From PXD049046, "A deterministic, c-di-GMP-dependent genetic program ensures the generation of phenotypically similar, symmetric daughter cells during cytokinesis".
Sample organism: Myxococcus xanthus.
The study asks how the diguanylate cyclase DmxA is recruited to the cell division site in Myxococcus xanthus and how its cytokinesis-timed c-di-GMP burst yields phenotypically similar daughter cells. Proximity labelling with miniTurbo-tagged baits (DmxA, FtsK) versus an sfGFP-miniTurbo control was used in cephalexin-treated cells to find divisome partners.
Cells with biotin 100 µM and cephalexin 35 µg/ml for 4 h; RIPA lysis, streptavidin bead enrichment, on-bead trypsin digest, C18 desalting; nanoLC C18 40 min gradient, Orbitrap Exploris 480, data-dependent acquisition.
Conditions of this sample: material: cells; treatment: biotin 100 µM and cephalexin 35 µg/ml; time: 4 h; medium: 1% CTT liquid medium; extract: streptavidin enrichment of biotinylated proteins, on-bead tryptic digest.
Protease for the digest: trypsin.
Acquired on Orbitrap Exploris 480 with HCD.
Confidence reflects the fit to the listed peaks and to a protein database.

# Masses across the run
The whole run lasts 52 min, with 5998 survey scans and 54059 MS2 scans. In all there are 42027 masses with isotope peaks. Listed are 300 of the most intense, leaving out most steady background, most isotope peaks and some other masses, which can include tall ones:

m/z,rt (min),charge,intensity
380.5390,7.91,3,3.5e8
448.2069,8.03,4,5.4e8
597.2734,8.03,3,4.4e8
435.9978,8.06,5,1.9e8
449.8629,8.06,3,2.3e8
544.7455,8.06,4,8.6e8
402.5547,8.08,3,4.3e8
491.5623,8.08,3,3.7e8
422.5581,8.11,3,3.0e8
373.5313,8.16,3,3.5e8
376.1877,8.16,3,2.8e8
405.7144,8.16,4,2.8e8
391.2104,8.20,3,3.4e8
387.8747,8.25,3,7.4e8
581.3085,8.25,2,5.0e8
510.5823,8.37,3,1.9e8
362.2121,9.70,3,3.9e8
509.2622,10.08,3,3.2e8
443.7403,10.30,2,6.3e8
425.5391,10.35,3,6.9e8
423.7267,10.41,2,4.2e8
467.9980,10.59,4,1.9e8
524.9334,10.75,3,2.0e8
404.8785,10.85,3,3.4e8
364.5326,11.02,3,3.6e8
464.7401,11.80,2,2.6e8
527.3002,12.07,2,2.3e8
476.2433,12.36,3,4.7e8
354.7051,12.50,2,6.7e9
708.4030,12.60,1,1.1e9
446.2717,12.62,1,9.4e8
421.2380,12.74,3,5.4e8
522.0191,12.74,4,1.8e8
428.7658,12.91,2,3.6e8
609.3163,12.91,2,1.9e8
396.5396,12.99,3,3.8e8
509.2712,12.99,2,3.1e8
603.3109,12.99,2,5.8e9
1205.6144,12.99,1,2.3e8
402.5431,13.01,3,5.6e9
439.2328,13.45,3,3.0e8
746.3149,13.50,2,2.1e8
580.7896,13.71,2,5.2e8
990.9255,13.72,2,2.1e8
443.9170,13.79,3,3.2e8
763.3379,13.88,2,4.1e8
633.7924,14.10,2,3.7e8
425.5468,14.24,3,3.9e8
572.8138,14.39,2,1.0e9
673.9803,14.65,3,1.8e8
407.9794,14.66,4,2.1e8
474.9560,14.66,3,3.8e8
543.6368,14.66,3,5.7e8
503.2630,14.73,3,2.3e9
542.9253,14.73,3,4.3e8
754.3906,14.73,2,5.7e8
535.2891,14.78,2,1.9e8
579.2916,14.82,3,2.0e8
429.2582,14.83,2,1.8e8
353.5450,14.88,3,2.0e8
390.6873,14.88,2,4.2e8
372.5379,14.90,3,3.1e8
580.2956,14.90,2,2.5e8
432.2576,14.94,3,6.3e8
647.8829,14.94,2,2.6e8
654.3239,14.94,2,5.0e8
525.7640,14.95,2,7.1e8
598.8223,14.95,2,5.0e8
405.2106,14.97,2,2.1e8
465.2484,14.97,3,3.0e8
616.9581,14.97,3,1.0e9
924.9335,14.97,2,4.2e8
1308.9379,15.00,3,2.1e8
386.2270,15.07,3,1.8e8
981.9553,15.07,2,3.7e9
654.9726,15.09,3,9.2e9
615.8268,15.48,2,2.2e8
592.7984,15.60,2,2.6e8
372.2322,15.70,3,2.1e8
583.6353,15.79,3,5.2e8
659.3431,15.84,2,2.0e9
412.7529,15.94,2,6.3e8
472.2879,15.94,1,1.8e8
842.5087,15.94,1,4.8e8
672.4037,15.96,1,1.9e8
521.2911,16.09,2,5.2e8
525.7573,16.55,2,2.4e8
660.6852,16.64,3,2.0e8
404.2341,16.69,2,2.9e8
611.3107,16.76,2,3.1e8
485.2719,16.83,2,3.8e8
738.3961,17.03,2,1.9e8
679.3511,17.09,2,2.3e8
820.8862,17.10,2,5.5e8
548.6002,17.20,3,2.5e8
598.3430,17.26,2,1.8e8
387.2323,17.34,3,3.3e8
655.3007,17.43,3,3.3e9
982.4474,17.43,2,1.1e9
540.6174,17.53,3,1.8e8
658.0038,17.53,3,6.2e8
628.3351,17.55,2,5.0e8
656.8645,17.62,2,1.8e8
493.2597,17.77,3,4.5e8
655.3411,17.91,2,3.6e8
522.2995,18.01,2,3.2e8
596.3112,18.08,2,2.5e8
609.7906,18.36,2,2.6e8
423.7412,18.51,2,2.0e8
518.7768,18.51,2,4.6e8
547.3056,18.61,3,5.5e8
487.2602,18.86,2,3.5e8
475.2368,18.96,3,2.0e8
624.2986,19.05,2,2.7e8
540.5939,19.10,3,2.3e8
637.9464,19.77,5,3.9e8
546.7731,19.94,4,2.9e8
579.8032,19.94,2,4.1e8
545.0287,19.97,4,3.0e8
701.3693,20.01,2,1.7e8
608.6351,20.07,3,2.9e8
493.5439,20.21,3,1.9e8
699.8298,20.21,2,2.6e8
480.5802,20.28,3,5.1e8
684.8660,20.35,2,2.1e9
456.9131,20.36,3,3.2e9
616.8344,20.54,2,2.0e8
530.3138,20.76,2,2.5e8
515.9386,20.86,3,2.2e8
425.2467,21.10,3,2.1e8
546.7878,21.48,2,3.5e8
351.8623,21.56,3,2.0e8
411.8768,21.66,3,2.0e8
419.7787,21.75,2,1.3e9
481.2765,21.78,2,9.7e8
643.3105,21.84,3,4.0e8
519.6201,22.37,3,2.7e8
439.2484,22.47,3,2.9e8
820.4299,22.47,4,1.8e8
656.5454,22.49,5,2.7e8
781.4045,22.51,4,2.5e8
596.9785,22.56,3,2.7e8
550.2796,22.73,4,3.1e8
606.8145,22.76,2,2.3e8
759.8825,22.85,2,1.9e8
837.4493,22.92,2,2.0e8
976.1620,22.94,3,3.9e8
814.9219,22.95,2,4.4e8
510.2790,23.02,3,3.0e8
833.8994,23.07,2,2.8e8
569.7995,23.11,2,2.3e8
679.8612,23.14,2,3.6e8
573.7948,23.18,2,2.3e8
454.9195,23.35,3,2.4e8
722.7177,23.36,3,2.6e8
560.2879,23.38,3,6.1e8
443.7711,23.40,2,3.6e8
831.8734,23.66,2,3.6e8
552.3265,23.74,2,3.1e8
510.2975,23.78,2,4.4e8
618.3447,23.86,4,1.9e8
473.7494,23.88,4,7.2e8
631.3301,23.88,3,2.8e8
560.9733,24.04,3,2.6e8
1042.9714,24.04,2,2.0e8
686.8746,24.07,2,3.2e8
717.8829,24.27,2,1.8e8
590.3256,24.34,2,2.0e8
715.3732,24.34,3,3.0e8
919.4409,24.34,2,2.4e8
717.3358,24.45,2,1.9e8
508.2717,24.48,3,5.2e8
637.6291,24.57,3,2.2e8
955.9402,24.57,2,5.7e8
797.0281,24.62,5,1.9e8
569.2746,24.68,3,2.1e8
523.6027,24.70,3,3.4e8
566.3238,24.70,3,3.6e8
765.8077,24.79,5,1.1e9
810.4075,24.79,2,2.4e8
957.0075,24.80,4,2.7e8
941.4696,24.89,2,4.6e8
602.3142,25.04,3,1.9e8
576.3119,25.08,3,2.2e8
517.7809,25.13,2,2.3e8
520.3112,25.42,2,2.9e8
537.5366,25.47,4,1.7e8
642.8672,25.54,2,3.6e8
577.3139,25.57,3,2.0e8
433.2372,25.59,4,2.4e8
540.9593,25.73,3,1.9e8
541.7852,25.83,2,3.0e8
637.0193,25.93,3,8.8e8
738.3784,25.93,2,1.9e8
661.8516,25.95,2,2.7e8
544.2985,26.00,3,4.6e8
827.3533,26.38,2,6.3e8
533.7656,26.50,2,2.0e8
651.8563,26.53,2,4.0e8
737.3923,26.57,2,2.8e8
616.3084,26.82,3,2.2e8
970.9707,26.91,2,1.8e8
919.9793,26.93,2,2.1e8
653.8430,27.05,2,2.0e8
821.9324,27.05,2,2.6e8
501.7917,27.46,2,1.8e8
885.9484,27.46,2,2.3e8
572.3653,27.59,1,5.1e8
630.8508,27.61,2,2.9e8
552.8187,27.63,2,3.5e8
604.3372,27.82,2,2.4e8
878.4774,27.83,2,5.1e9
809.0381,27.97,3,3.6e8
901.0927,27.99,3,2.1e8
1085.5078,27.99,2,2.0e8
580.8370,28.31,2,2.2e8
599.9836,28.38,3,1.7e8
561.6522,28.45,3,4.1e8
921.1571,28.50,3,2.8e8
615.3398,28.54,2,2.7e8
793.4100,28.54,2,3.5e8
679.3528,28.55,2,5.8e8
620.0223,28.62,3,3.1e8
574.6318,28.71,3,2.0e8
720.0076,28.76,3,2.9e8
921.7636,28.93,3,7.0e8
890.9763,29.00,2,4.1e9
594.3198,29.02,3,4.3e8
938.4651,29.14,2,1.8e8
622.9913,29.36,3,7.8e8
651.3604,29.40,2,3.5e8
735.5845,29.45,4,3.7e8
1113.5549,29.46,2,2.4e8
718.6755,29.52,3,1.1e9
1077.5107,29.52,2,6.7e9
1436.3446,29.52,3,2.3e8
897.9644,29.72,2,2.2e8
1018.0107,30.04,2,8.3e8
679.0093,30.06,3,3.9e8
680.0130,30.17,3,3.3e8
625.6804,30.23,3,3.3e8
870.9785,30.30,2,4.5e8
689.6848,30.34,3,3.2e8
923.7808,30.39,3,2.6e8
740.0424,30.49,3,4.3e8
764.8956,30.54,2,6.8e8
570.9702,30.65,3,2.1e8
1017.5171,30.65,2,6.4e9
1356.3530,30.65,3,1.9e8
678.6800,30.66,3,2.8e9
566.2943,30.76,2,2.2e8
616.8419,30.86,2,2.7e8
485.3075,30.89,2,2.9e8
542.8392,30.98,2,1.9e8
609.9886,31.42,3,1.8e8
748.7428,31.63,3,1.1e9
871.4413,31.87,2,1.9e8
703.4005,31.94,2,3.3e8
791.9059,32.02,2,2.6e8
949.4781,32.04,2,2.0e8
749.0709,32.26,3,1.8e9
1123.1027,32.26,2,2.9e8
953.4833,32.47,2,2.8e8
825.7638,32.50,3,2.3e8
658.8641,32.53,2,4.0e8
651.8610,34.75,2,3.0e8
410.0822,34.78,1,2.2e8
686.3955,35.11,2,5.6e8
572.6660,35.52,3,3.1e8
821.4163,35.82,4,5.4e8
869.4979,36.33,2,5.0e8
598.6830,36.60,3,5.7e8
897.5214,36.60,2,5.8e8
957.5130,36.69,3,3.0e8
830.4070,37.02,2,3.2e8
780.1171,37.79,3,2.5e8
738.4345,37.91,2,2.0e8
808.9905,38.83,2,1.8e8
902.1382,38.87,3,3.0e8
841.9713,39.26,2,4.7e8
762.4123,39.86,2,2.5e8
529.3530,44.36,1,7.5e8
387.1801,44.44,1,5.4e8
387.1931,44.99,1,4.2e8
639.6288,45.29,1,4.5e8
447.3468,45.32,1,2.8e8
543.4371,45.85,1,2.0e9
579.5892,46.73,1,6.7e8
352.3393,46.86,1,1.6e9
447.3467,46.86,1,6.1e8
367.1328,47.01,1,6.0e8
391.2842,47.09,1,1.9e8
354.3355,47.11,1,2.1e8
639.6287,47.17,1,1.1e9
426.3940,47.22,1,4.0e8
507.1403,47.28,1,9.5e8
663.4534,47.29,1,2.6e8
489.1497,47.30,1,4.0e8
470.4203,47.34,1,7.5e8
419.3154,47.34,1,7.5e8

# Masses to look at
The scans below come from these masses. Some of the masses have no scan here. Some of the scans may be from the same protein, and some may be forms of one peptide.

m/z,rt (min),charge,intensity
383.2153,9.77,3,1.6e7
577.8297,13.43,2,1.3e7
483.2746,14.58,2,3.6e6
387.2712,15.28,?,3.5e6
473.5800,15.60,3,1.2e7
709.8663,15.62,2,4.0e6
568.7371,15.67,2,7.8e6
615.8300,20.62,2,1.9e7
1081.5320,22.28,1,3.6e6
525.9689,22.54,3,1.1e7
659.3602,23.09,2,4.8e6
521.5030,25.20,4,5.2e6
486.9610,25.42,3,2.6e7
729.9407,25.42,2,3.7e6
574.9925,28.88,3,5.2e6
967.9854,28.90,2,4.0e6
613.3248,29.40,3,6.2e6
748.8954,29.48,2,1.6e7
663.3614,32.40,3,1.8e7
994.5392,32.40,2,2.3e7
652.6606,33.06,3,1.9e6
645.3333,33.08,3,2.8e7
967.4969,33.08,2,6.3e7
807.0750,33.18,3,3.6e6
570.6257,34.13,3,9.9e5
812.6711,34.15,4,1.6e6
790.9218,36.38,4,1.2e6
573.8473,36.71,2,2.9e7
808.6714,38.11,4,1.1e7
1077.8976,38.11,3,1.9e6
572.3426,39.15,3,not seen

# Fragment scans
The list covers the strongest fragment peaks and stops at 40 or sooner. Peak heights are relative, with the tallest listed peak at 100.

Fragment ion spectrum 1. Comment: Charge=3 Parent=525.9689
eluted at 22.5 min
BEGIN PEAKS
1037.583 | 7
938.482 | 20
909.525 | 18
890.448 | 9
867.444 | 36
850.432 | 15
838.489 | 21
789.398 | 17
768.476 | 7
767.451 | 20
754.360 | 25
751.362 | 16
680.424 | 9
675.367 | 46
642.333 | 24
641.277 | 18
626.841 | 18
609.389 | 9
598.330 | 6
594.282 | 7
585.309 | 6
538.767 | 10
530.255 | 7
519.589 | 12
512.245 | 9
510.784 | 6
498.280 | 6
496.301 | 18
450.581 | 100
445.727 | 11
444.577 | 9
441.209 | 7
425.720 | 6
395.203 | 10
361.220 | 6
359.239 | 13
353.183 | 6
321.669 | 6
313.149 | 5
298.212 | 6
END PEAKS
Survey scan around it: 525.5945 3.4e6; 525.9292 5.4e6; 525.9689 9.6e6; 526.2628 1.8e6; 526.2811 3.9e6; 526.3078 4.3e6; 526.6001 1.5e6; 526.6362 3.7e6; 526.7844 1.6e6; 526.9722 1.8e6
Best hit: ILPGGTQAASALHLAR - 0.99
Source protein: Corrinoid adenosyltransferase (MXAN_5941, Q1CZU5)
Ion assignments:
359.24 → y_3
496.30 → y_4
609.39 → y_5
680.42 → y_6
767.45 → y_7
838.49 → y_8
909.53 → y_9
1037.58 → y_10
598.33 → y_12 2+
626.84 → y_13 2+
675.37 → y_14 2+
450.58 → y_14 3+
510.78 → y_10-NH3 2+
313.15 → PGGT internal
441.21 → PGGTQ internal
512.25 → PGGTQA internal

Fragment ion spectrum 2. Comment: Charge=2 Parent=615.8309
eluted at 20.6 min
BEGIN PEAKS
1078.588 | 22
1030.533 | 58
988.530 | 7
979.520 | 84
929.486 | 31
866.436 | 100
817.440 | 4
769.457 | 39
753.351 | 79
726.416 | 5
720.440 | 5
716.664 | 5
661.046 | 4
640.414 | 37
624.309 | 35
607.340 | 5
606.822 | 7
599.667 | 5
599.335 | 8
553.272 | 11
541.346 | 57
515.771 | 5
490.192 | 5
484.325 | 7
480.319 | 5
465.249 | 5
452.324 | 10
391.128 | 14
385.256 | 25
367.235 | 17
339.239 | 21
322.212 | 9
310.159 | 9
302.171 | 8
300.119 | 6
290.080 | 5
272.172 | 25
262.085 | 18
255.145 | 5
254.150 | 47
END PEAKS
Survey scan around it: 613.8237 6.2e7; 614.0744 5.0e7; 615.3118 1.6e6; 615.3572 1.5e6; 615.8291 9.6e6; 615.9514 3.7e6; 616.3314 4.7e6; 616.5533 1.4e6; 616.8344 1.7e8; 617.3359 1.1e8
Best hit: SITC[Carbamidomethyl]EVGVLPR - 0.99
Source protein: Polyribonucleotide nucleotidyltransferase (pnp, Q1DAM1)
Ion assignments:
272.17 → y_2
385.26 → y_3
484.33 → y_4
541.35 → y_5
640.41 → y_6
769.46 → y_7
929.49 → y_8
465.25 → y_8 2+
1030.53 → y_9
515.77 → y_9 2+
302.17 → b_3
255.15 → y_2-NH3
606.82 → prec-H2O 2+
367.24 → GVLP internal
391.13 → TC[Carbamidomethyl]E internal

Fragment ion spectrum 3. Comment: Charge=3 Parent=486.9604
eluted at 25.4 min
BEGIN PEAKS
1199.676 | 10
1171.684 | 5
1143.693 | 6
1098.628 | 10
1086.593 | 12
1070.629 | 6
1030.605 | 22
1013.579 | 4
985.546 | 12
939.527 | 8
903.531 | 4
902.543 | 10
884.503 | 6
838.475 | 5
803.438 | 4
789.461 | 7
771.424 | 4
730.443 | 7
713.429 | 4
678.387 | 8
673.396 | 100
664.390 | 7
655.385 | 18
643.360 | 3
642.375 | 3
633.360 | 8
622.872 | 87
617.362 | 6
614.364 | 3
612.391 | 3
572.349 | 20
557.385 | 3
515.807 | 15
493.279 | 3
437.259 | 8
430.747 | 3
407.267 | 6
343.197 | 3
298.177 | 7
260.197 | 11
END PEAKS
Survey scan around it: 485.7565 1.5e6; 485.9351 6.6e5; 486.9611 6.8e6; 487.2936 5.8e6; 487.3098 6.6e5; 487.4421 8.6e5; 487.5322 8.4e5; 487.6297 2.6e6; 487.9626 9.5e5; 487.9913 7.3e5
Best hit: ITTIQIRPEFIK - 0.99
Source protein: Polyribonucleotide nucleotidyltransferase (pnp, Q1DAM1)
Ion assignments:
260.20 → y_2
407.27 → y_3
633.36 → y_5
789.46 → y_6
902.54 → y_7
1030.61 → y_8
515.81 → y_8 2+
1143.69 → y_9
572.35 → y_9 2+
622.87 → y_10 2+
673.40 → y_11 2+
1199.68 → b_10
1013.58 → y_8-NH3
614.36 → y_10-NH3 2+
664.39 → y_11-H2O 2+
298.18 → b_3-H2O
1171.68 → a_10
343.20 → TIQ internal

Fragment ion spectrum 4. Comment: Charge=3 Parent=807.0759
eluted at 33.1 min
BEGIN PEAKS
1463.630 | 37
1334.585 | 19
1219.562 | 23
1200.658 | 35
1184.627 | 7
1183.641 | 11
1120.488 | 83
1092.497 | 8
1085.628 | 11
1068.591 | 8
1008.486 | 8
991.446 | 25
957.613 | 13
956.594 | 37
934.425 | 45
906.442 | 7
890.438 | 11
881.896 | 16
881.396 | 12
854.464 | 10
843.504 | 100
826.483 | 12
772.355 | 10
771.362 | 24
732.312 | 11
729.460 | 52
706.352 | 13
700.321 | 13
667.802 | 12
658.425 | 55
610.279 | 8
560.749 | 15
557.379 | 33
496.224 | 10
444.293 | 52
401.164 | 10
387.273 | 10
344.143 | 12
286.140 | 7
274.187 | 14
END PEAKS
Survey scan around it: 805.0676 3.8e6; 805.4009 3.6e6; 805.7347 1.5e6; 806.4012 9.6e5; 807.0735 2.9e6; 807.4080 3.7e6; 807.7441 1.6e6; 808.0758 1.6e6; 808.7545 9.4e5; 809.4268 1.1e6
Best hit: DDVRVDAYGEVDELNATLGLVR - 0.50 / DDVRVDAYGEVDELNATIGLVR - 0.50
Source protein: Corrinoid adenosyltransferase (MXAN_5941, Q1CZU5)
Ion assignments (first sequence):
274.19 → y_2
387.27 → y_3
444.29 → y_4
557.38 → y_5
658.43 → y_6
729.46 → y_7
843.50 → y_8
956.59 → y_9
1085.63 → y_10
1200.66 → y_11
700.32 → b_6
771.36 → b_7
934.43 → b_8
991.45 → b_9
496.22 → b_9 2+
1120.49 → b_10
560.75 → b_10 2+
1219.56 → b_11
610.28 → b_11 2+
1334.59 → b_12
667.80 → b_12 2+
1463.63 → b_13
732.31 → b_13 2+
881.40 → b_16 2+
826.48 → y_8-NH3
1183.64 → y_11-NH3
1092.50 → a_10
286.14 → VDA internal
344.14 → EVD internal
401.16 → GEVD internal
881.90 → b_16 2+ 13C

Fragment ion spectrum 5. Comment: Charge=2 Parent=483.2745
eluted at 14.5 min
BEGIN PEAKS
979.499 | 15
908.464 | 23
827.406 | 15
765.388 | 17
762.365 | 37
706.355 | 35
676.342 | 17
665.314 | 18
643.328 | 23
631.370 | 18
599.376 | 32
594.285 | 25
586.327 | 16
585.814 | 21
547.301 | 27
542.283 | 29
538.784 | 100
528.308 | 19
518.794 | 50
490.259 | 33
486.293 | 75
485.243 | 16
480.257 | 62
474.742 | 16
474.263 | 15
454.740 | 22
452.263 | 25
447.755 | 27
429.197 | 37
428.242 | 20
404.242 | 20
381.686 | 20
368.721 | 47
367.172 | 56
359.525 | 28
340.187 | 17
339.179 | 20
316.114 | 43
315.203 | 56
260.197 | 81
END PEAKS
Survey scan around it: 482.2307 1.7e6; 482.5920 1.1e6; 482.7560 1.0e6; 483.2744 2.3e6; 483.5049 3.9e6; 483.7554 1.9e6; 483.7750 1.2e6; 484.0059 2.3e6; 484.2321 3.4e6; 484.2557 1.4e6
Best hit: ASAHIPELK - 0.99
Source protein: Corrinoid adenosyltransferase (MXAN_5941, Q1CZU5)
Ion assignments:
260.20 → y_2
486.29 → y_4
599.38 → y_5
368.72 → y_6 2+
404.24 → y_7 2+
447.76 → y_8 2+
367.17 → b_4
480.26 → b_5
706.36 → b_7
339.18 → a_4
452.26 → a_5
474.26 → prec-H2O 2+
340.19 → IPE internal
Further peaks fit a co-eluting peptide: IIDEAIAEPAGGAHRDPAK/4 at m/z 483.51, with y_3 315.20, b_5 542.28, y_5 586.33, y_9 908.46

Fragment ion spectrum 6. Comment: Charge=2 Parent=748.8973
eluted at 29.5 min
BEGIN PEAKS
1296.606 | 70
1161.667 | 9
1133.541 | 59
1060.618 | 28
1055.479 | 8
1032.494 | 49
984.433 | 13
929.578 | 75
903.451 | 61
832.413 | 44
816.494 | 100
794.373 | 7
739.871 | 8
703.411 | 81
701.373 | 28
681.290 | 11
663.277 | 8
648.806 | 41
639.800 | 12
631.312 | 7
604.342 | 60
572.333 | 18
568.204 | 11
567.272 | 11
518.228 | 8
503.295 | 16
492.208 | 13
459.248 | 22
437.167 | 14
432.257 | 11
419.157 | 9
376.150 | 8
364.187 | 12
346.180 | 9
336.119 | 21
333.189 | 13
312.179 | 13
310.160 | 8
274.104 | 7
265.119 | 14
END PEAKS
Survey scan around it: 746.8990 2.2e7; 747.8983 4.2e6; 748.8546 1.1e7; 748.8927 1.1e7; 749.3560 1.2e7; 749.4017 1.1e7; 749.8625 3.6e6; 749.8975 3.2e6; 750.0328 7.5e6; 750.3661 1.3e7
Best hit: YGDTMLLVTAVSAR - 0.90
Source protein: Polyribonucleotide nucleotidyltransferase (pnp, Q1DAM1)
Ion assignments:
333.19 → y_3
432.26 → y_4
503.30 → y_5
604.34 → y_6
703.41 → y_7
816.49 → y_8
929.58 → y_9
1060.62 → y_10
1161.67 → y_11
336.12 → b_3
437.17 → b_4
568.20 → b_5
681.29 → b_6
794.37 → b_7
572.33 → y_11-H2O 2+
419.16 → b_4-H2O
663.28 → b_6-H2O
274.10 → GDT internal
346.18 → TML internal
Further peaks fit a co-eluting peptide: TVYTEAMEIFHR/2 at m/z 748.86, with y_2 312.18, b_3 364.19, y_3 459.25, y_5 701.37, y_6 832.41, y_7 903.45, y_8 1032.49, y_9 1133.54, y_10 1296.61

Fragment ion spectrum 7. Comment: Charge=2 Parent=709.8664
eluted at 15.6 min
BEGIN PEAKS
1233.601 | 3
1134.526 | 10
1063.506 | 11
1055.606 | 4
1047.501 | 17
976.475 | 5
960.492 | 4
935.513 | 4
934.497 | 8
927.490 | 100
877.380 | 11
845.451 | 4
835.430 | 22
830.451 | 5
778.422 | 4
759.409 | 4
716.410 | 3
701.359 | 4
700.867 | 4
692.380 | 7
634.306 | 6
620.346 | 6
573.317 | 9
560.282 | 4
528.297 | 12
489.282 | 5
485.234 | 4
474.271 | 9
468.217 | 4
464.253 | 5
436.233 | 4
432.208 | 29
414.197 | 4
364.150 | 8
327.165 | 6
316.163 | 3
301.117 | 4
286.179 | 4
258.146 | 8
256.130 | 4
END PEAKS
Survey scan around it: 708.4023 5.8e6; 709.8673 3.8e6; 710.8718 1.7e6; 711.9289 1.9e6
Best hit: SFEKPAAVDEGLR - 0.90
Source protein: Polyribonucleotide nucleotidyltransferase (pnp, Q1DAM1)
Ion assignments:
474.27 → y_4
759.41 → y_7
927.49 → y_9
464.25 → y_9 2+
1055.61 → y_10
528.30 → y_10 2+
364.15 → b_3
830.45 → b_8
700.87 → prec-H2O 2+
701.36 → prec-NH3 2+
258.15 → EK internal

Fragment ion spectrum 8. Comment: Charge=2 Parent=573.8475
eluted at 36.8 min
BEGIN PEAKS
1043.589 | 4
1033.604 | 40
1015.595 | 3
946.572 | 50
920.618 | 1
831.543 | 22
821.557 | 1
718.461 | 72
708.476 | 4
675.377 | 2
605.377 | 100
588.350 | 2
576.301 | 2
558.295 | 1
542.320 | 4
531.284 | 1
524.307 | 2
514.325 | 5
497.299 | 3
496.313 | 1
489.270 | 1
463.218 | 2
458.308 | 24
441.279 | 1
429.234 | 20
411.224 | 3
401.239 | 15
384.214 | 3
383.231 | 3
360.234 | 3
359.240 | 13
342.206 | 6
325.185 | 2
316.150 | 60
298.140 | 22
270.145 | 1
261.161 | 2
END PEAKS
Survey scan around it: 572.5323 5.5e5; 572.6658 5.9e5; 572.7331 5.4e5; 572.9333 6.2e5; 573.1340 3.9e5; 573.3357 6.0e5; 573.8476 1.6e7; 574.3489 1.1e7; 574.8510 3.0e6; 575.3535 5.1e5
Best hit: LSDLLFVLAR - 0.99
Source protein: Corrinoid adenosyltransferase (MXAN_5941, Q1CZU5)
Ion assignments:
359.24 → y_3
458.31 → y_4
605.38 → y_5
718.46 → y_6
831.54 → y_7
946.57 → y_8
1033.60 → y_9
316.15 → b_3
429.23 → b_4
542.32 → b_5
441.28 → y_4-NH3
588.35 → y_5-NH3
1015.60 → y_9-H2O
298.14 → b_3-H2O
411.22 → b_4-H2O
524.31 → b_5-H2O
401.24 → a_4
514.33 → a_5
261.16 → LF internal
489.27 → DLLF internal

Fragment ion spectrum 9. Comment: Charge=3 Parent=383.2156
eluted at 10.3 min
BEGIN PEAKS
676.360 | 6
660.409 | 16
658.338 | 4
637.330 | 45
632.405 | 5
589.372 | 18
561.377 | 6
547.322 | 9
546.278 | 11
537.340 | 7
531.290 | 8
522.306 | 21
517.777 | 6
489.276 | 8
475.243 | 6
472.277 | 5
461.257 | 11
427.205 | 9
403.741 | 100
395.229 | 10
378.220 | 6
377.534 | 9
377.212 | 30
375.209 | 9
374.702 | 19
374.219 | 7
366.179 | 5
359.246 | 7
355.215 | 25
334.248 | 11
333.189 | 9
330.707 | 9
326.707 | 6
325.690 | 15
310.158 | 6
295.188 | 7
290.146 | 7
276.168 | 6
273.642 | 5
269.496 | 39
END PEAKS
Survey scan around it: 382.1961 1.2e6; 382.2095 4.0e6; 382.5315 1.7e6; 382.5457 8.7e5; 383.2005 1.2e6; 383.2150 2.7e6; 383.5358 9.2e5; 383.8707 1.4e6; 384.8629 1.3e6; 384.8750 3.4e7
Best hit: LTEKETLASR - 0.75 / IKEETGLTTR - 0.10
Source protein: Polyribonucleotide nucleotidyltransferase (pnp, Q1DAM1), if the peptide is right
Ion assignments (first sequence):
333.19 → y_3
547.32 → y_5
676.36 → y_6
517.78 → y_9 2+
472.28 → b_4
377.21 → prec-H2O 3+
377.53 → prec-NH3 3+

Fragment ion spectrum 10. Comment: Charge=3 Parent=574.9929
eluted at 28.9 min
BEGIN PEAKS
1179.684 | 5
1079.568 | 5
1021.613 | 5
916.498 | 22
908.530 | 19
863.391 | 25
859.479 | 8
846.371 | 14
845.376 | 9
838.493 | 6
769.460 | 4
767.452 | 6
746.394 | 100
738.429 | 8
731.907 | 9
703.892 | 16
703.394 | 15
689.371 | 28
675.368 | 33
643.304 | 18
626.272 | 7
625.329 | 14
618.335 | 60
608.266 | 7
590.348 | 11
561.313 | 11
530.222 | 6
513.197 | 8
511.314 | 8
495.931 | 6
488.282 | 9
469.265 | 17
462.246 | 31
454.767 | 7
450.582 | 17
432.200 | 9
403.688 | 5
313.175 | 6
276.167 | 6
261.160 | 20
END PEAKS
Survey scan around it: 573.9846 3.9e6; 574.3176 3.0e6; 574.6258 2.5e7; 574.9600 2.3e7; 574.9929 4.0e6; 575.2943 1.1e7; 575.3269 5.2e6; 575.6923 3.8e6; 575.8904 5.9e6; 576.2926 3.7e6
Relative to scan 1, the neutral mass is about 147.07 Da heavier. The peaks in common include scan 1's y_7, y_8, y_14 2+ and y_14 3+.
Best hit: FILPGGTQAASALHLAR - 0.80
Source protein: Corrinoid adenosyltransferase (MXAN_5941, Q1CZU5), if the peptide is right
Ion assignments:
767.45 → y_7
838.49 → y_8
675.37 → y_14 2+
450.58 → y_14 3+
731.91 → y_15 2+
261.16 → b_2

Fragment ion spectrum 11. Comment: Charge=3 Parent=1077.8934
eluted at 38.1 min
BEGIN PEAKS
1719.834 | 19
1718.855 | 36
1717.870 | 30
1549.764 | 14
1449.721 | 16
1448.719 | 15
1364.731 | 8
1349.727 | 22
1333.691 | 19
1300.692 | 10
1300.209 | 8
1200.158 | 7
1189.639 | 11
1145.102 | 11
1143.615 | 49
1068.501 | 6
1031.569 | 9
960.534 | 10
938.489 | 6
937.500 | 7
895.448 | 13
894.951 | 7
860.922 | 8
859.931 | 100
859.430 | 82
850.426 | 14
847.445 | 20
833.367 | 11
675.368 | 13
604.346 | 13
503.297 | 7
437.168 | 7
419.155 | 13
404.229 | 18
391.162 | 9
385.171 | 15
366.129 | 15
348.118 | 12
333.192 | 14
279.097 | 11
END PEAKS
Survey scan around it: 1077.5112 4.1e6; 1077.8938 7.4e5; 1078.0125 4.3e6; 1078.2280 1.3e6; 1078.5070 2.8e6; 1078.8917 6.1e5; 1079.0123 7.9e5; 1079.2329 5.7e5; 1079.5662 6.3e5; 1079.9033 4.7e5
Best hit: AIDGFEAELPPMTHFILPGGTQAASALHLAR - 0.60
Source protein: Corrinoid adenosyltransferase (MXAN_5941, Q1CZU5), if the peptide is right
Ion assignments:
1349.73 → y_14
675.37 → y_14 2+
1143.62 → y_22 2+
1200.16 → y_23 2+
1300.21 → y_25 2+
1364.73 → y_26 2+
833.37 → b_8
Further peaks fit a co-eluting peptide: YDSAPATDGSGTALGWTVAWK/2 at m/z 1077.51, with b_2 279.10, y_2 333.19, b_3 366.13, y_3 404.23, b_4 437.17, y_4 503.30, y_5 604.35, y_7 847.45, y_8 960.53, y_9 1031.57, y_11 1189.64, y_13 1333.69, y_14 1448.72, y_15 1549.76

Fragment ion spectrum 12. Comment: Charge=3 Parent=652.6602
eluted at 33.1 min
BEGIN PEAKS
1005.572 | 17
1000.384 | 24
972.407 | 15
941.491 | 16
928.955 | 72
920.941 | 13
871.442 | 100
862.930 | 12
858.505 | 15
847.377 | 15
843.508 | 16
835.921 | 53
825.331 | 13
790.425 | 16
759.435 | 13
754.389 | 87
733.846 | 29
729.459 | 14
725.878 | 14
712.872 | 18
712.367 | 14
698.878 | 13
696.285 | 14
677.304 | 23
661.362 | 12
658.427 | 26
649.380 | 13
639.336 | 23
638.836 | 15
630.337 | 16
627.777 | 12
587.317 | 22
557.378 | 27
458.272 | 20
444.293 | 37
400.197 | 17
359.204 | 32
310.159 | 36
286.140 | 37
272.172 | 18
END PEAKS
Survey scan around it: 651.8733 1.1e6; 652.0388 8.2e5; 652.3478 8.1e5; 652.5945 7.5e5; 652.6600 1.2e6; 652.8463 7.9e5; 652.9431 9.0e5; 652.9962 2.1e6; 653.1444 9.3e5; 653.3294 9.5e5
Best hit: VDAYGEVDELNATLGLVR, carrying a sodium ion in place of a proton (+21.982 Da) at an undetermined site - 0.45 / VDAYGEVDELNATIGLVR and a sodium ion in place of a proton (+21.982 Da), position not fixed by the fragments - 0.45
Source protein: Corrinoid adenosyltransferase (MXAN_5941, Q1CZU5)
Ion assignments (first sequence):
444.29 → y_4
557.38 → y_5
658.43 → y_6
729.46 → y_7
843.51 → y_8
661.36 → y_12 2+
725.88 → y_13 2+
754.39 → y_14 2+
835.92 → y_15 2+
871.44 → y_16 2+
928.96 → y_17 2+
286.14 → b_3
1000.38 → b_9
862.93 → y_16-NH3 2+

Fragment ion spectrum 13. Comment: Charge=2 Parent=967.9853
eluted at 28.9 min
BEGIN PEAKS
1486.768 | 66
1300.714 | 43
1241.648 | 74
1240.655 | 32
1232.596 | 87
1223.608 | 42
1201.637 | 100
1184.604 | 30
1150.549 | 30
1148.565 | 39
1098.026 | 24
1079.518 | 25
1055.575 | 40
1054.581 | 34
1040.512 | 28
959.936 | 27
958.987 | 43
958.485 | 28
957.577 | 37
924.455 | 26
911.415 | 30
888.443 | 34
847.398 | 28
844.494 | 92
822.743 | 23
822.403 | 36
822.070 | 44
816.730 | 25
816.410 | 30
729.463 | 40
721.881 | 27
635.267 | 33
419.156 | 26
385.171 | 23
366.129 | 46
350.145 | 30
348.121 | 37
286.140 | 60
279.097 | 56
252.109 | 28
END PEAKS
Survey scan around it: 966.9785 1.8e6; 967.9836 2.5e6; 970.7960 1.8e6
Best hit: VDAYGEVDELN[Deamidated]ATLGLVR - 0.45 / VDAYGEVDELN[Deamidated]ATIGLVR - 0.45
Source protein: Corrinoid adenosyltransferase (MXAN_5941, Q1CZU5)
Ion assignments (first sequence):
729.46 → y_7
844.49 → y_8
957.58 → y_9
1201.64 → y_11
1300.71 → y_12
1486.77 → y_14
286.14 → b_3
635.27 → b_6
1184.60 → y_11-NH3
816.41 → y_15-H2O 2+
958.99 → prec-H2O 2+

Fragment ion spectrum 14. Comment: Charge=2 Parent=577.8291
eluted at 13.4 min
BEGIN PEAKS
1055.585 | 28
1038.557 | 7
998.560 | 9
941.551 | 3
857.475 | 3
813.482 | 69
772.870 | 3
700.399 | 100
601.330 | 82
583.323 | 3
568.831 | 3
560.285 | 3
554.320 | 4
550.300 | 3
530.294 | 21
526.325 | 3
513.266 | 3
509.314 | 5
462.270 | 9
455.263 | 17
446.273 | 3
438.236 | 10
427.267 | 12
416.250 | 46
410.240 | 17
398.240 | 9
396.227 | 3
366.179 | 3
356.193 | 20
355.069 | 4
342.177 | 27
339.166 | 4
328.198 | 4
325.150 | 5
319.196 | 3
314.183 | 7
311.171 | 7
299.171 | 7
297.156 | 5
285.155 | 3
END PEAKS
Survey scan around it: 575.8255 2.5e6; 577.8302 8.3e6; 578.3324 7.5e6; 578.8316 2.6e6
Best hit: VGGQLVANPTAK - 0.99
Source protein: Polyribonucleotide nucleotidyltransferase (pnp, Q1DAM1)
Ion assignments:
319.20 → y_3
416.25 → y_4
530.29 → y_5
601.33 → y_6
700.40 → y_7
813.48 → y_8
998.56 → y_10
1055.59 → y_11
342.18 → b_4
455.26 → b_5
398.24 → y_4-H2O
513.27 → y_5-NH3
583.32 → y_6-H2O
462.27 → y_9-H2O 2+
1038.56 → y_11-NH3
325.15 → b_4-NH3
438.24 → b_5-NH3
314.18 → a_4
427.27 → a_5
285.16 → VAN internal
299.17 → GQL internal
356.19 → GGQL internal

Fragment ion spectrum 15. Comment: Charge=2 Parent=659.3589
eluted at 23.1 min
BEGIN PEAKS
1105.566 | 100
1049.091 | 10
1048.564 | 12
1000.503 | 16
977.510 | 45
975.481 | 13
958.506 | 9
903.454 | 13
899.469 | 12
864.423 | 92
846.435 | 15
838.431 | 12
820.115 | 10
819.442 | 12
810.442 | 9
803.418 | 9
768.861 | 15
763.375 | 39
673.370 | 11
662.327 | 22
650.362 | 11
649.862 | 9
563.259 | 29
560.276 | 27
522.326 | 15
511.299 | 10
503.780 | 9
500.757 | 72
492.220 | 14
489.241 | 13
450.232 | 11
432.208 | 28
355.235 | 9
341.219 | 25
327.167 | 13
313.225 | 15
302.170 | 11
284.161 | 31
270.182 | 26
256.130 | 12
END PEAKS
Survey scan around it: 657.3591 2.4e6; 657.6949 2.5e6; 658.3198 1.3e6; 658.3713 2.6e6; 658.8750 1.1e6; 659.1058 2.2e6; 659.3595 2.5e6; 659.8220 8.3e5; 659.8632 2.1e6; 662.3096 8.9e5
Best hit: LVGAITTVAGMER - 0.90
Source protein: Acyl-CoA dehydrogenase (BHS09_14315, A0AAE6KS88)
Ion assignments:
492.22 → y_4
563.26 → y_5
662.33 → y_6
763.38 → y_7
864.42 → y_8
977.51 → y_9
1105.57 → y_11
270.18 → b_3
341.22 → b_4
313.23 → a_4
650.36 → prec-H2O 2+
284.16 → TTV-H2O internal
302.17 → TTV internal

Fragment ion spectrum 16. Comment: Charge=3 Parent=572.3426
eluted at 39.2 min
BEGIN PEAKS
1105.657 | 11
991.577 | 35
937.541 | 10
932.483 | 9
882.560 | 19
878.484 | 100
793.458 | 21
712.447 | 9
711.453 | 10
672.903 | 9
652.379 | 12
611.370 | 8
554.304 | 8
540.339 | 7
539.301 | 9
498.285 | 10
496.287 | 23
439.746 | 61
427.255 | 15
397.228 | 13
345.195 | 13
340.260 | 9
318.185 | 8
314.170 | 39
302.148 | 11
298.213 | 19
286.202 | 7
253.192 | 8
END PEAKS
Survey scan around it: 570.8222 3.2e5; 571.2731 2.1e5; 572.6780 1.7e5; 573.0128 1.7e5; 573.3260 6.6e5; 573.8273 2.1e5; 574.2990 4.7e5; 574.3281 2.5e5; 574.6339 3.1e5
Best hit: LALEALILPELGHAVR - 0.99
Source protein: Molybdenum cofactor biosynthesis protein B (BHS09_13320, A0AAE6FZ15)
Ion assignments:
539.30 → y_5
652.38 → y_6
878.48 → y_8
439.75 → y_8 2+
991.58 → y_9
496.29 → y_9 2+
298.21 → b_3
427.26 → b_4
498.29 → b_5
611.37 → b_6
318.19 → y_6-NH3 2+
314.17 → ALE internal
340.26 → LIL internal

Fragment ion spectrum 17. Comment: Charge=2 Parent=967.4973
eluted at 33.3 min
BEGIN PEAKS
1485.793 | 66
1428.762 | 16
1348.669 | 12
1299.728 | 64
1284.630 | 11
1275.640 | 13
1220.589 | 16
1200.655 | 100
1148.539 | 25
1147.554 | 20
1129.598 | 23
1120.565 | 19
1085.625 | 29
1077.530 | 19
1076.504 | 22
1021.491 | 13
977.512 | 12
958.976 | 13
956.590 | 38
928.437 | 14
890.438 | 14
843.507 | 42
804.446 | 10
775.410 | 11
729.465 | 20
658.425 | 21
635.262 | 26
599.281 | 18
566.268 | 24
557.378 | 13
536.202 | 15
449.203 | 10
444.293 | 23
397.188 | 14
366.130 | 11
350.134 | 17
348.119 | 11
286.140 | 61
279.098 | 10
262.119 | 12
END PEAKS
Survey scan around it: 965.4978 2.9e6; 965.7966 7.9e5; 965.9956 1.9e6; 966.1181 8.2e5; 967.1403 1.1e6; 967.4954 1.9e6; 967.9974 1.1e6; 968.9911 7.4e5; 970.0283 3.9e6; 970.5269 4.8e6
Best hit: VDAYGEVDELNATLGLVR - 0.50 / VDAYGEVDELNATIGLVR - 0.50
Source protein: Corrinoid adenosyltransferase (MXAN_5941, Q1CZU5)
Ion assignments (first sequence):
444.29 → y_4
557.38 → y_5
658.43 → y_6
729.47 → y_7
843.51 → y_8
956.59 → y_9
1085.63 → y_10
1200.66 → y_11
1299.73 → y_12
1428.76 → y_13
1485.79 → y_14
286.14 → b_3
449.20 → b_4
635.26 → b_6
958.98 → prec-NH3 2+
350.13 → DAY internal

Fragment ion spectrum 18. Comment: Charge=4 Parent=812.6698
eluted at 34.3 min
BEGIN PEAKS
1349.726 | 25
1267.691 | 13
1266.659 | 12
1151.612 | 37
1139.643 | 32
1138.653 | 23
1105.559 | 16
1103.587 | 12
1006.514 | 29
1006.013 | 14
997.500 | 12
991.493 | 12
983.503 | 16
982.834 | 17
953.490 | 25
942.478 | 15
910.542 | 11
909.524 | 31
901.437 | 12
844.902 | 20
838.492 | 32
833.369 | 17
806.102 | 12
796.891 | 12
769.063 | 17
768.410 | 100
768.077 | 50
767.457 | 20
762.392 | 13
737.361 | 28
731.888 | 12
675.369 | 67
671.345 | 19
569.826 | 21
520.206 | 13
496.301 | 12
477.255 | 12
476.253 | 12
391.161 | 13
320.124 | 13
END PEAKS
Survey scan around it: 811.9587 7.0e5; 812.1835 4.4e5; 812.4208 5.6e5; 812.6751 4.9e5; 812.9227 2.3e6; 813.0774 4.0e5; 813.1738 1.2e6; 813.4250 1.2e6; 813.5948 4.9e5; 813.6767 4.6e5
Relative to scan 1, this peptide measures about 1671.77 Da heavier. Shared peaks include scan 1's y_4, y_7, y_8, y_9 and y_14 2+.
Best hit: AIDGFEAELPPM[Oxidation]THFILPGGTQAASALHLAR - 0.90
Source protein: Corrinoid adenosyltransferase (MXAN_5941, Q1CZU5)
Ion assignments:
496.30 → y_4
767.46 → y_7
838.49 → y_8
909.52 → y_9
1138.65 → y_11
569.83 → y_11 2+
1349.73 → y_14
675.37 → y_14 2+
1151.61 → y_22 2+
768.08 → y_22 3+
983.50 → y_28 3+
833.37 → b_8
320.12 → DGF internal
768.41 → y_22 3+ 13C

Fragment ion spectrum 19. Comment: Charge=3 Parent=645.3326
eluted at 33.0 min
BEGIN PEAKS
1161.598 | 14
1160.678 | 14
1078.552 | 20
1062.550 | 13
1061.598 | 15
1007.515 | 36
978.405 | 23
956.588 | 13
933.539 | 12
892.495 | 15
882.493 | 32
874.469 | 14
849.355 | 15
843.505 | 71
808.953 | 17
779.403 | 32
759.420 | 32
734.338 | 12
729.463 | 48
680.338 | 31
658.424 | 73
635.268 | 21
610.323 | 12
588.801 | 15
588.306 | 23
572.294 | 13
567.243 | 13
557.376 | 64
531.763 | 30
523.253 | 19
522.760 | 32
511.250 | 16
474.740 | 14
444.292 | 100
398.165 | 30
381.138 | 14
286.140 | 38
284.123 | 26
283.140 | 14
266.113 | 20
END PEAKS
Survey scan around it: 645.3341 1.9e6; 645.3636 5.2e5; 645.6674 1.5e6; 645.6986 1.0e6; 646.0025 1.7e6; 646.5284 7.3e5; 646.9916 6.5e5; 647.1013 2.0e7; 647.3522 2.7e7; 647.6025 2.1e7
Best hit: VDAYGEVDELNATLGLVR - 0.50 / VDAYGEVDELNATIGLVR - 0.50
Source protein: Corrinoid adenosyltransferase (MXAN_5941, Q1CZU5)
Ion assignments (first sequence):
444.29 → y_4
557.38 → y_5
658.42 → y_6
729.46 → y_7
843.51 → y_8
956.59 → y_9
286.14 → b_3
635.27 → b_6
734.34 → b_7
849.36 → b_8
978.41 → b_9

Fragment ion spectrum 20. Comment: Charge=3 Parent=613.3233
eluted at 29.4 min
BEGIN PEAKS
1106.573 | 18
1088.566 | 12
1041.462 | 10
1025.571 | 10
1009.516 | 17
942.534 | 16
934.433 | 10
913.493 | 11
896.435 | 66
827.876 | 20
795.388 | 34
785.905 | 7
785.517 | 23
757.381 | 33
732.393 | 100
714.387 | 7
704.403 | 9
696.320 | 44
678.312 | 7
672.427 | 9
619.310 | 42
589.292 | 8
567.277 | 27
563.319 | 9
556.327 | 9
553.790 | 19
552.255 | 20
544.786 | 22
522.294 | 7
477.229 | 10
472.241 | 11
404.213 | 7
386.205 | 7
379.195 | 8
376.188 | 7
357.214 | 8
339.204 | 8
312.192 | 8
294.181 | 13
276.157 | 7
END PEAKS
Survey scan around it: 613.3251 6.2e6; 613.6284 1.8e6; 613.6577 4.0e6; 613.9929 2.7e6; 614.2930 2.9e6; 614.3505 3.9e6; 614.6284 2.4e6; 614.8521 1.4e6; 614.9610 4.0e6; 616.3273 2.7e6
Best hit: KDIDFLPLTVEYQEK - 0.99
Source protein: Polyribonucleotide nucleotidyltransferase (pnp, Q1DAM1)
Ion assignments:
276.16 → y_2
404.21 → y_3
567.28 → y_4
696.32 → y_5
795.39 → y_6
896.44 → y_7
1009.52 → y_8
1106.57 → y_9
553.79 → y_9 2+
357.21 → b_3
472.24 → b_4
619.31 → b_5
732.39 → b_6
942.53 → b_8
522.29 → b_9 2+
386.21 → y_3-H2O
678.31 → y_5-H2O
1088.57 → y_9-H2O
544.79 → y_9-H2O 2+
339.20 → b_3-H2O
714.39 → b_6-H2O
1025.57 → b_9-H2O
563.32 → b_10-NH3 2+
704.40 → a_6
294.18 → PLT-H2O internal
312.19 → PLT internal
376.19 → IDF internal

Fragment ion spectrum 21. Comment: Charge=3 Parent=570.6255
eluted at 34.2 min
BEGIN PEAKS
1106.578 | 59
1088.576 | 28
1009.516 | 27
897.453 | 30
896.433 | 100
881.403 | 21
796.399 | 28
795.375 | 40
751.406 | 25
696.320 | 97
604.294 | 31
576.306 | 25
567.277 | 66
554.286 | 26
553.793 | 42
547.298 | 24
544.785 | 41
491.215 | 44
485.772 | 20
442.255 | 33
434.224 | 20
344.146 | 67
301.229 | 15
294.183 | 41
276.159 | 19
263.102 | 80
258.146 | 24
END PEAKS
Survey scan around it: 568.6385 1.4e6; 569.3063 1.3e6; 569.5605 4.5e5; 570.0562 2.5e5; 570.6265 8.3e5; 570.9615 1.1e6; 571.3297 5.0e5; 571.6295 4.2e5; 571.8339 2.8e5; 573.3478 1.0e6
Relative to scan 20, this peptide measures about 128.09 Da lighter. The peaks in common include that scan's y_2, y_4, y_5, y_6, y_7, y_8, y_9 and y_9 2+. Moved by the same mass: scan 20's b_4 to 344.15 (b_3 here), b_5 to 491.22 (b_4 here), b_6 to 604.29 (b_5 here).
Best hit: DIDFLPLTVEYQEK - 0.99
Source protein: Polyribonucleotide nucleotidyltransferase (pnp, Q1DAM1)
Ion assignments:
276.16 → y_2
567.28 → y_4
696.32 → y_5
795.38 → y_6
896.43 → y_7
1009.52 → y_8
1106.58 → y_9
553.79 → y_9 2+
344.15 → b_3
491.22 → b_4
604.29 → b_5
258.15 → y_2-H2O
1088.58 → y_9-H2O
544.79 → y_9-H2O 2+
576.31 → a_5
263.10 → DF internal

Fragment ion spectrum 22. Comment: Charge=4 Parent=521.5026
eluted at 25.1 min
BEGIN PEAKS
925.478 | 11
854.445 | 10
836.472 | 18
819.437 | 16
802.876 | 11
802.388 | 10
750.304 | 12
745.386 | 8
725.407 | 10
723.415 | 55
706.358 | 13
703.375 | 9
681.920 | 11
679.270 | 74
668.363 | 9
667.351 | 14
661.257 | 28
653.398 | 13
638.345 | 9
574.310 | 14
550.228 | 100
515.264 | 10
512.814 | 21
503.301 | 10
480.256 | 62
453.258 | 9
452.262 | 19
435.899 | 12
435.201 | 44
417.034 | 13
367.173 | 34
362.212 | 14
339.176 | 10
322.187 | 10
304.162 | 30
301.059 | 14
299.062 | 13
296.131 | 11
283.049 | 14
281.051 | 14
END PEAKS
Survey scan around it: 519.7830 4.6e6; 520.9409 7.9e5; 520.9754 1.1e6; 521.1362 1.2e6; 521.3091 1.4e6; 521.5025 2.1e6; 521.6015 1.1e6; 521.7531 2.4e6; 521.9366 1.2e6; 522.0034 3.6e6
Compared with scan 5, this peptide measures about 1117.45 Da heavier. The peaks in common include scan 5's b_4, b_5 and b_7.
Best hit: ASAHIPELKAEWAEDMER - 0.99
Source protein: Corrinoid adenosyltransferase (MXAN_5941, Q1CZU5)
Ion assignments:
304.16 → y_2
435.20 → y_3
550.23 → y_4
679.27 → y_5
750.30 → y_6
367.17 → b_4
480.26 → b_5
706.36 → b_7
819.44 → b_8
574.31 → b_11 2+
667.35 → b_12 2+
661.26 → y_5-H2O
339.18 → a_4
452.26 → a_5
322.19 → AHI internal
515.26 → KAEW internal
668.36 → PELKAE internal

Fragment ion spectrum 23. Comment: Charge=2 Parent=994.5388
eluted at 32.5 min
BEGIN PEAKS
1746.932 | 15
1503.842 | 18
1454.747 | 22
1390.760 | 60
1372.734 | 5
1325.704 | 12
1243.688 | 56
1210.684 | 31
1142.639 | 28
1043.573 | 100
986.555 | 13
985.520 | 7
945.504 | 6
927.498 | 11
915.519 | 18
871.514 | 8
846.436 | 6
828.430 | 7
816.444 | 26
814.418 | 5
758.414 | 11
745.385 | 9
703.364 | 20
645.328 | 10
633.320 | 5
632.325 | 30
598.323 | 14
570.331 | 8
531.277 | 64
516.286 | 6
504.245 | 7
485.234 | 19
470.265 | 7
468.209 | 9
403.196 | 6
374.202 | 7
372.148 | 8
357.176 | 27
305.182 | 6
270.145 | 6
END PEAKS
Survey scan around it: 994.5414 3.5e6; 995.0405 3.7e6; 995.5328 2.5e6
Best hit: LQDQLFTVGAVLATPEGTK - 0.99
Source protein: Corrinoid adenosyltransferase (MXAN_5941, Q1CZU5)
Ion assignments:
305.18 → y_3
531.28 → y_5
632.33 → y_6
703.36 → y_7
816.44 → y_8
915.52 → y_9
986.56 → y_10
1043.57 → y_11
1142.64 → y_12
1243.69 → y_13
1390.76 → y_14
1503.84 → y_15
1746.93 → y_17
357.18 → b_3
485.23 → b_4
598.32 → b_5
745.39 → b_6
846.44 → b_7
945.50 → b_8
1372.73 → y_14-H2O
468.21 → b_4-NH3
828.43 → b_7-H2O
927.50 → b_8-H2O
270.15 → ATP internal
504.25 → DQLF internal

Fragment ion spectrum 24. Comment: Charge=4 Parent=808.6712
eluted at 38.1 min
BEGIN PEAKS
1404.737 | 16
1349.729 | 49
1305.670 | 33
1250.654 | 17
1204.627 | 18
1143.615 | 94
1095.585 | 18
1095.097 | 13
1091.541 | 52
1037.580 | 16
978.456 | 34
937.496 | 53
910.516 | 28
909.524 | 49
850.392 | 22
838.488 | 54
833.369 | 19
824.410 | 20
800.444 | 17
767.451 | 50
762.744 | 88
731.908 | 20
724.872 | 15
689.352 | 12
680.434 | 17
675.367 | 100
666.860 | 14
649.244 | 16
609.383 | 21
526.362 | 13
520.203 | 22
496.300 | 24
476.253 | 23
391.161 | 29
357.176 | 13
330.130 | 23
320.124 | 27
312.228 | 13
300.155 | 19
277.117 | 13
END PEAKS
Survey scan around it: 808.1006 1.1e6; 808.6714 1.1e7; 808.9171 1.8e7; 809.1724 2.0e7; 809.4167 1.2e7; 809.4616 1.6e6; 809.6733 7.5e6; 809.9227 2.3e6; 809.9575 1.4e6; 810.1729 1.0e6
Against scan 18, this peptide measures about 15.99 Da lighter. Shared peaks include that scan's b_8, y_4, y_7, y_8, y_9, y_14 and y_14 2+. Moved by the same mass, divided by the ion's charge: scan 18's y_22 2+ to 1143.62, y_22 3+ to 762.74.
Best hit: AIDGFEAELPPMTHFILPGGTQAASALHLAR - 0.90
Source protein: Corrinoid adenosyltransferase (MXAN_5941, Q1CZU5)
Ion assignments:
496.30 → y_4
609.38 → y_5
767.45 → y_7
838.49 → y_8
909.52 → y_9
1037.58 → y_10
1349.73 → y_14
675.37 → y_14 2+
731.91 → y_15 2+
1095.10 → y_21 2+
1143.62 → y_22 2+
762.74 → y_22 3+
800.44 → y_23 3+
300.16 → b_3
357.18 → b_4
833.37 → b_8
666.86 → y_14-NH3 2+
277.12 → FE internal
320.12 → DGF internal
330.13 → EAE internal
Further peaks fit a co-eluting peptide: VLVTLLQTMQDLDK/2 at m/z 808.95, with b_3 312.23, b_5 526.36, y_7 850.39, y_8 978.46, y_9 1091.54, y_10 1204.63, y_11 1305.67, y_12 1404.74

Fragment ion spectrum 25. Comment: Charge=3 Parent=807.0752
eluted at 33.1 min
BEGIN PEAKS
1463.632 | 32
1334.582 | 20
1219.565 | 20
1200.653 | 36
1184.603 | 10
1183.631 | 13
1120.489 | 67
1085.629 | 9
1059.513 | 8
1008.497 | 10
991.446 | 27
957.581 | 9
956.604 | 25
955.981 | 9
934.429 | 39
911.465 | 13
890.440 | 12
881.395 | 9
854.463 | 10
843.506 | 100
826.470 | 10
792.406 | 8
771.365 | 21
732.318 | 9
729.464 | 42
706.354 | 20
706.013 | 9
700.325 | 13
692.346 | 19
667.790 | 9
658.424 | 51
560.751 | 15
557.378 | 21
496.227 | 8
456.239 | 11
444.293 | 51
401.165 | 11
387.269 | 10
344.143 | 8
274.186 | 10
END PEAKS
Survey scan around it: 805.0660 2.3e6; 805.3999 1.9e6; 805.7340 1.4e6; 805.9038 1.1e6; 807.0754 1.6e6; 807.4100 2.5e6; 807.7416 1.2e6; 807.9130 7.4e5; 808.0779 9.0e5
Best hit: DDVRVDAYGEVDELNATLGLVR - 0.50 / DDVRVDAYGEVDELNATIGLVR - 0.50
Source protein: Corrinoid adenosyltransferase (MXAN_5941, Q1CZU5)
Ion assignments (first sequence):
274.19 → y_2
387.27 → y_3
444.29 → y_4
557.38 → y_5
658.42 → y_6
729.46 → y_7
843.51 → y_8
956.60 → y_9
1085.63 → y_10
1200.65 → y_11
700.33 → b_6
771.37 → b_7
934.43 → b_8
991.45 → b_9
496.23 → b_9 2+
1120.49 → b_10
560.75 → b_10 2+
1219.57 → b_11
1334.58 → b_12
667.79 → b_12 2+
1463.63 → b_13
732.32 → b_13 2+
881.40 → b_16 2+
826.47 → y_8-NH3
1183.63 → y_11-NH3
344.14 → EVD internal
401.17 → GEVD internal

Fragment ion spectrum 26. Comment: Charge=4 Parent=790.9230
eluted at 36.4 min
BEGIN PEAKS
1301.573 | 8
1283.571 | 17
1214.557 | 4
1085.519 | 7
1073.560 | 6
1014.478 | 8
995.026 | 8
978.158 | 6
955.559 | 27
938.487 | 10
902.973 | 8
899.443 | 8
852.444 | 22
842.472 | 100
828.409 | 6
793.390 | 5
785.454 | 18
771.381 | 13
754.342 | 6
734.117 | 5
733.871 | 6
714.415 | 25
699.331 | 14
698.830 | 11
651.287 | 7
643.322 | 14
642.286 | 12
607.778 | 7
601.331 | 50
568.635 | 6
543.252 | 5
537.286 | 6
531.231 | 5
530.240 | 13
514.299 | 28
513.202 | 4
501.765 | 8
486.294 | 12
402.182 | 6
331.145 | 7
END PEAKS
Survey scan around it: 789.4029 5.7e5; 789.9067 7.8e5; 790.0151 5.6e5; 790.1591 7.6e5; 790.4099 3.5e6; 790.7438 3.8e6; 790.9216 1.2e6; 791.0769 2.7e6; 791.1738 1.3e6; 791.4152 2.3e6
Best hit: LQDQLFTVGAVLATPEGTK[Biotin]ASAHIPELK - 0.25
Source protein: Corrinoid adenosyltransferase (MXAN_5941, Q1CZU5), if the peptide is right
Ion assignments:
486.29 → y_4
852.44 → y_14 2+
568.64 → y_14 3+
902.97 → y_15 2+
938.49 → y_16 2+
995.03 → y_17 2+
1073.56 → b_10
828.41 → b_7-H2O

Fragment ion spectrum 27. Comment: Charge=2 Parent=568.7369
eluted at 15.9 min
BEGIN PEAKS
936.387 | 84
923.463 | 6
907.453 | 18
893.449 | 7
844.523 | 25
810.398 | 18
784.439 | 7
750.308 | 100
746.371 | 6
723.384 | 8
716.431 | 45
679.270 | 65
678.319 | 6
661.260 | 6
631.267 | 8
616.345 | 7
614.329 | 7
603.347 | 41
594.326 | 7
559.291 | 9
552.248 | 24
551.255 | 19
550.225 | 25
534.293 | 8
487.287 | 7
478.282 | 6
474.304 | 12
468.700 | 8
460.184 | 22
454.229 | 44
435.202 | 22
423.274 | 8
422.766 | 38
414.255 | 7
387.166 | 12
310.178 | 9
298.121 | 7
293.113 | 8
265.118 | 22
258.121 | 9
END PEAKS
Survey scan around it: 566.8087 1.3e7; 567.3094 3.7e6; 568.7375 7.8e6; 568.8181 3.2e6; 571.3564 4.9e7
Relative to scan 22, this peptide measures about 946.52 Da lighter. Recurring here: that scan's y_3, y_4, y_5 and y_6.
Best hit: AEWAEDMER - 0.99
Source protein: Corrinoid adenosyltransferase (MXAN_5941, Q1CZU5)
Ion assignments:
435.20 → y_3
550.23 → y_4
679.27 → y_5
750.31 → y_6
936.39 → y_7
468.70 → y_7 2+
387.17 → b_3
661.26 → y_5-H2O
460.18 → y_7-NH3 2+
258.12 → WA internal
Further peaks fit a co-eluting peptide: YEKIEVLSR/2 at m/z 568.82, with b_2 293.11, y_4 474.30, b_4 534.29, y_5 603.35, y_6 716.43, y_7 844.52

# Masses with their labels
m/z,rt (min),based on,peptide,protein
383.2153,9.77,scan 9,LTEKETLASR (uncertain),"pnp, if the peptide is right"
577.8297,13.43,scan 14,VGGQLVANPTAK,pnp
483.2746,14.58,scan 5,ASAHIPELK,Corrinoid adenosyltransferase (Q1CZU5)
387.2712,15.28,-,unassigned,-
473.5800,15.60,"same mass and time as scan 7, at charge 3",SFEKPAAVDEGLR,pnp
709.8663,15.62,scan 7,SFEKPAAVDEGLR,pnp
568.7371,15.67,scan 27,AEWAEDMER,Corrinoid adenosyltransferase (Q1CZU5)
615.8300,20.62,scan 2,SITC[Carbamidomethyl]EVGVLPR,pnp
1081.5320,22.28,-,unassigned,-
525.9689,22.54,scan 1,ILPGGTQAASALHLAR,Corrinoid adenosyltransferase (Q1CZU5)
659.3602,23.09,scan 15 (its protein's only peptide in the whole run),LVGAITTVAGMER,Acyl-CoA dehydrogenase (A0AAE6KS88) (rests on one peptide)
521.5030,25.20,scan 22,ASAHIPELKAEWAEDMER,Corrinoid adenosyltransferase (Q1CZU5)
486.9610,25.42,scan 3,ITTIQIRPEFIK,pnp
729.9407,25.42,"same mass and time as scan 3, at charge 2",ITTIQIRPEFIK,pnp
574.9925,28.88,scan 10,FILPGGTQAASALHLAR (uncertain),"Corrinoid adenosyltransferase (Q1CZU5), if the peptide is right"
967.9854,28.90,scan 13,VDAYGEVDELN[Deamidated]ATLGLVR (I or L uncertain),Corrinoid adenosyltransferase (Q1CZU5)
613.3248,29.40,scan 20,KDIDFLPLTVEYQEK,pnp
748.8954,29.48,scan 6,YGDTMLLVTAVSAR,pnp
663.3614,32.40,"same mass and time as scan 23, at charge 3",LQDQLFTVGAVLATPEGTK,Corrinoid adenosyltransferase (Q1CZU5)
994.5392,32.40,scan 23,LQDQLFTVGAVLATPEGTK,Corrinoid adenosyltransferase (Q1CZU5)
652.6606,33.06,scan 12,"VDAYGEVDELNATLGLVR, carrying a sodium ion in place of a proton (+21.982 Da) at an undetermined site (I or L uncertain)",Corrinoid adenosyltransferase (Q1CZU5)
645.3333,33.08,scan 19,VDAYGEVDELNATLGLVR (I or L uncertain),Corrinoid adenosyltransferase (Q1CZU5)
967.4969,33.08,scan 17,VDAYGEVDELNATLGLVR (I or L uncertain),Corrinoid adenosyltransferase (Q1CZU5)
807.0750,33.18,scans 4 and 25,DDVRVDAYGEVDELNATLGLVR (I or L uncertain),Corrinoid adenosyltransferase (Q1CZU5)
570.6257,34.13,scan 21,DIDFLPLTVEYQEK,pnp
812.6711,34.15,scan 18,AIDGFEAELPPM[Oxidation]THFILPGGTQAASALHLAR,Corrinoid adenosyltransferase (Q1CZU5)
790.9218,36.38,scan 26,LQDQLFTVGAVLATPEGTK[Biotin]ASAHIPELK (only a guess),"Corrinoid adenosyltransferase (Q1CZU5), if the peptide is right"
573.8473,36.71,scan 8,LSDLLFVLAR,Corrinoid adenosyltransferase (Q1CZU5)
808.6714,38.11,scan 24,AIDGFEAELPPMTHFILPGGTQAASALHLAR,Corrinoid adenosyltransferase (Q1CZU5)
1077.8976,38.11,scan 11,AIDGFEAELPPMTHFILPGGTQAASALHLAR (uncertain),"Corrinoid adenosyltransferase (Q1CZU5), if the peptide is right"
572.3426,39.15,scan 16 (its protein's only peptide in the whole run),LALEALILPELGHAVR,Molybdenum cofactor biosynthesis protein B (A0AAE6FZ15) (rests on one peptide)

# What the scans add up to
- Scans 1, 4, 5, 8, 12, 13, 17, 18, 19, 22, 23, 24, 25 and 27: 9 peptides of Corrinoid adenosyltransferase (MXAN_5941, Q1CZU5). These scans cover residues 24-45, 60-127 and 157-166 of its 186 residues. Scans 10, 11 and 26 may belong here too.
- Scans 2, 3, 6, 7, 14, 20 and 21: 7 peptides of Polyribonucleotide nucleotidyltransferase (pnp, Q1DAM1). These scans cover residues 32-45, 48-62, 153-164, 228-240, 326-336 and 555-566 of its 722 residues. Scan 9 may belong here too.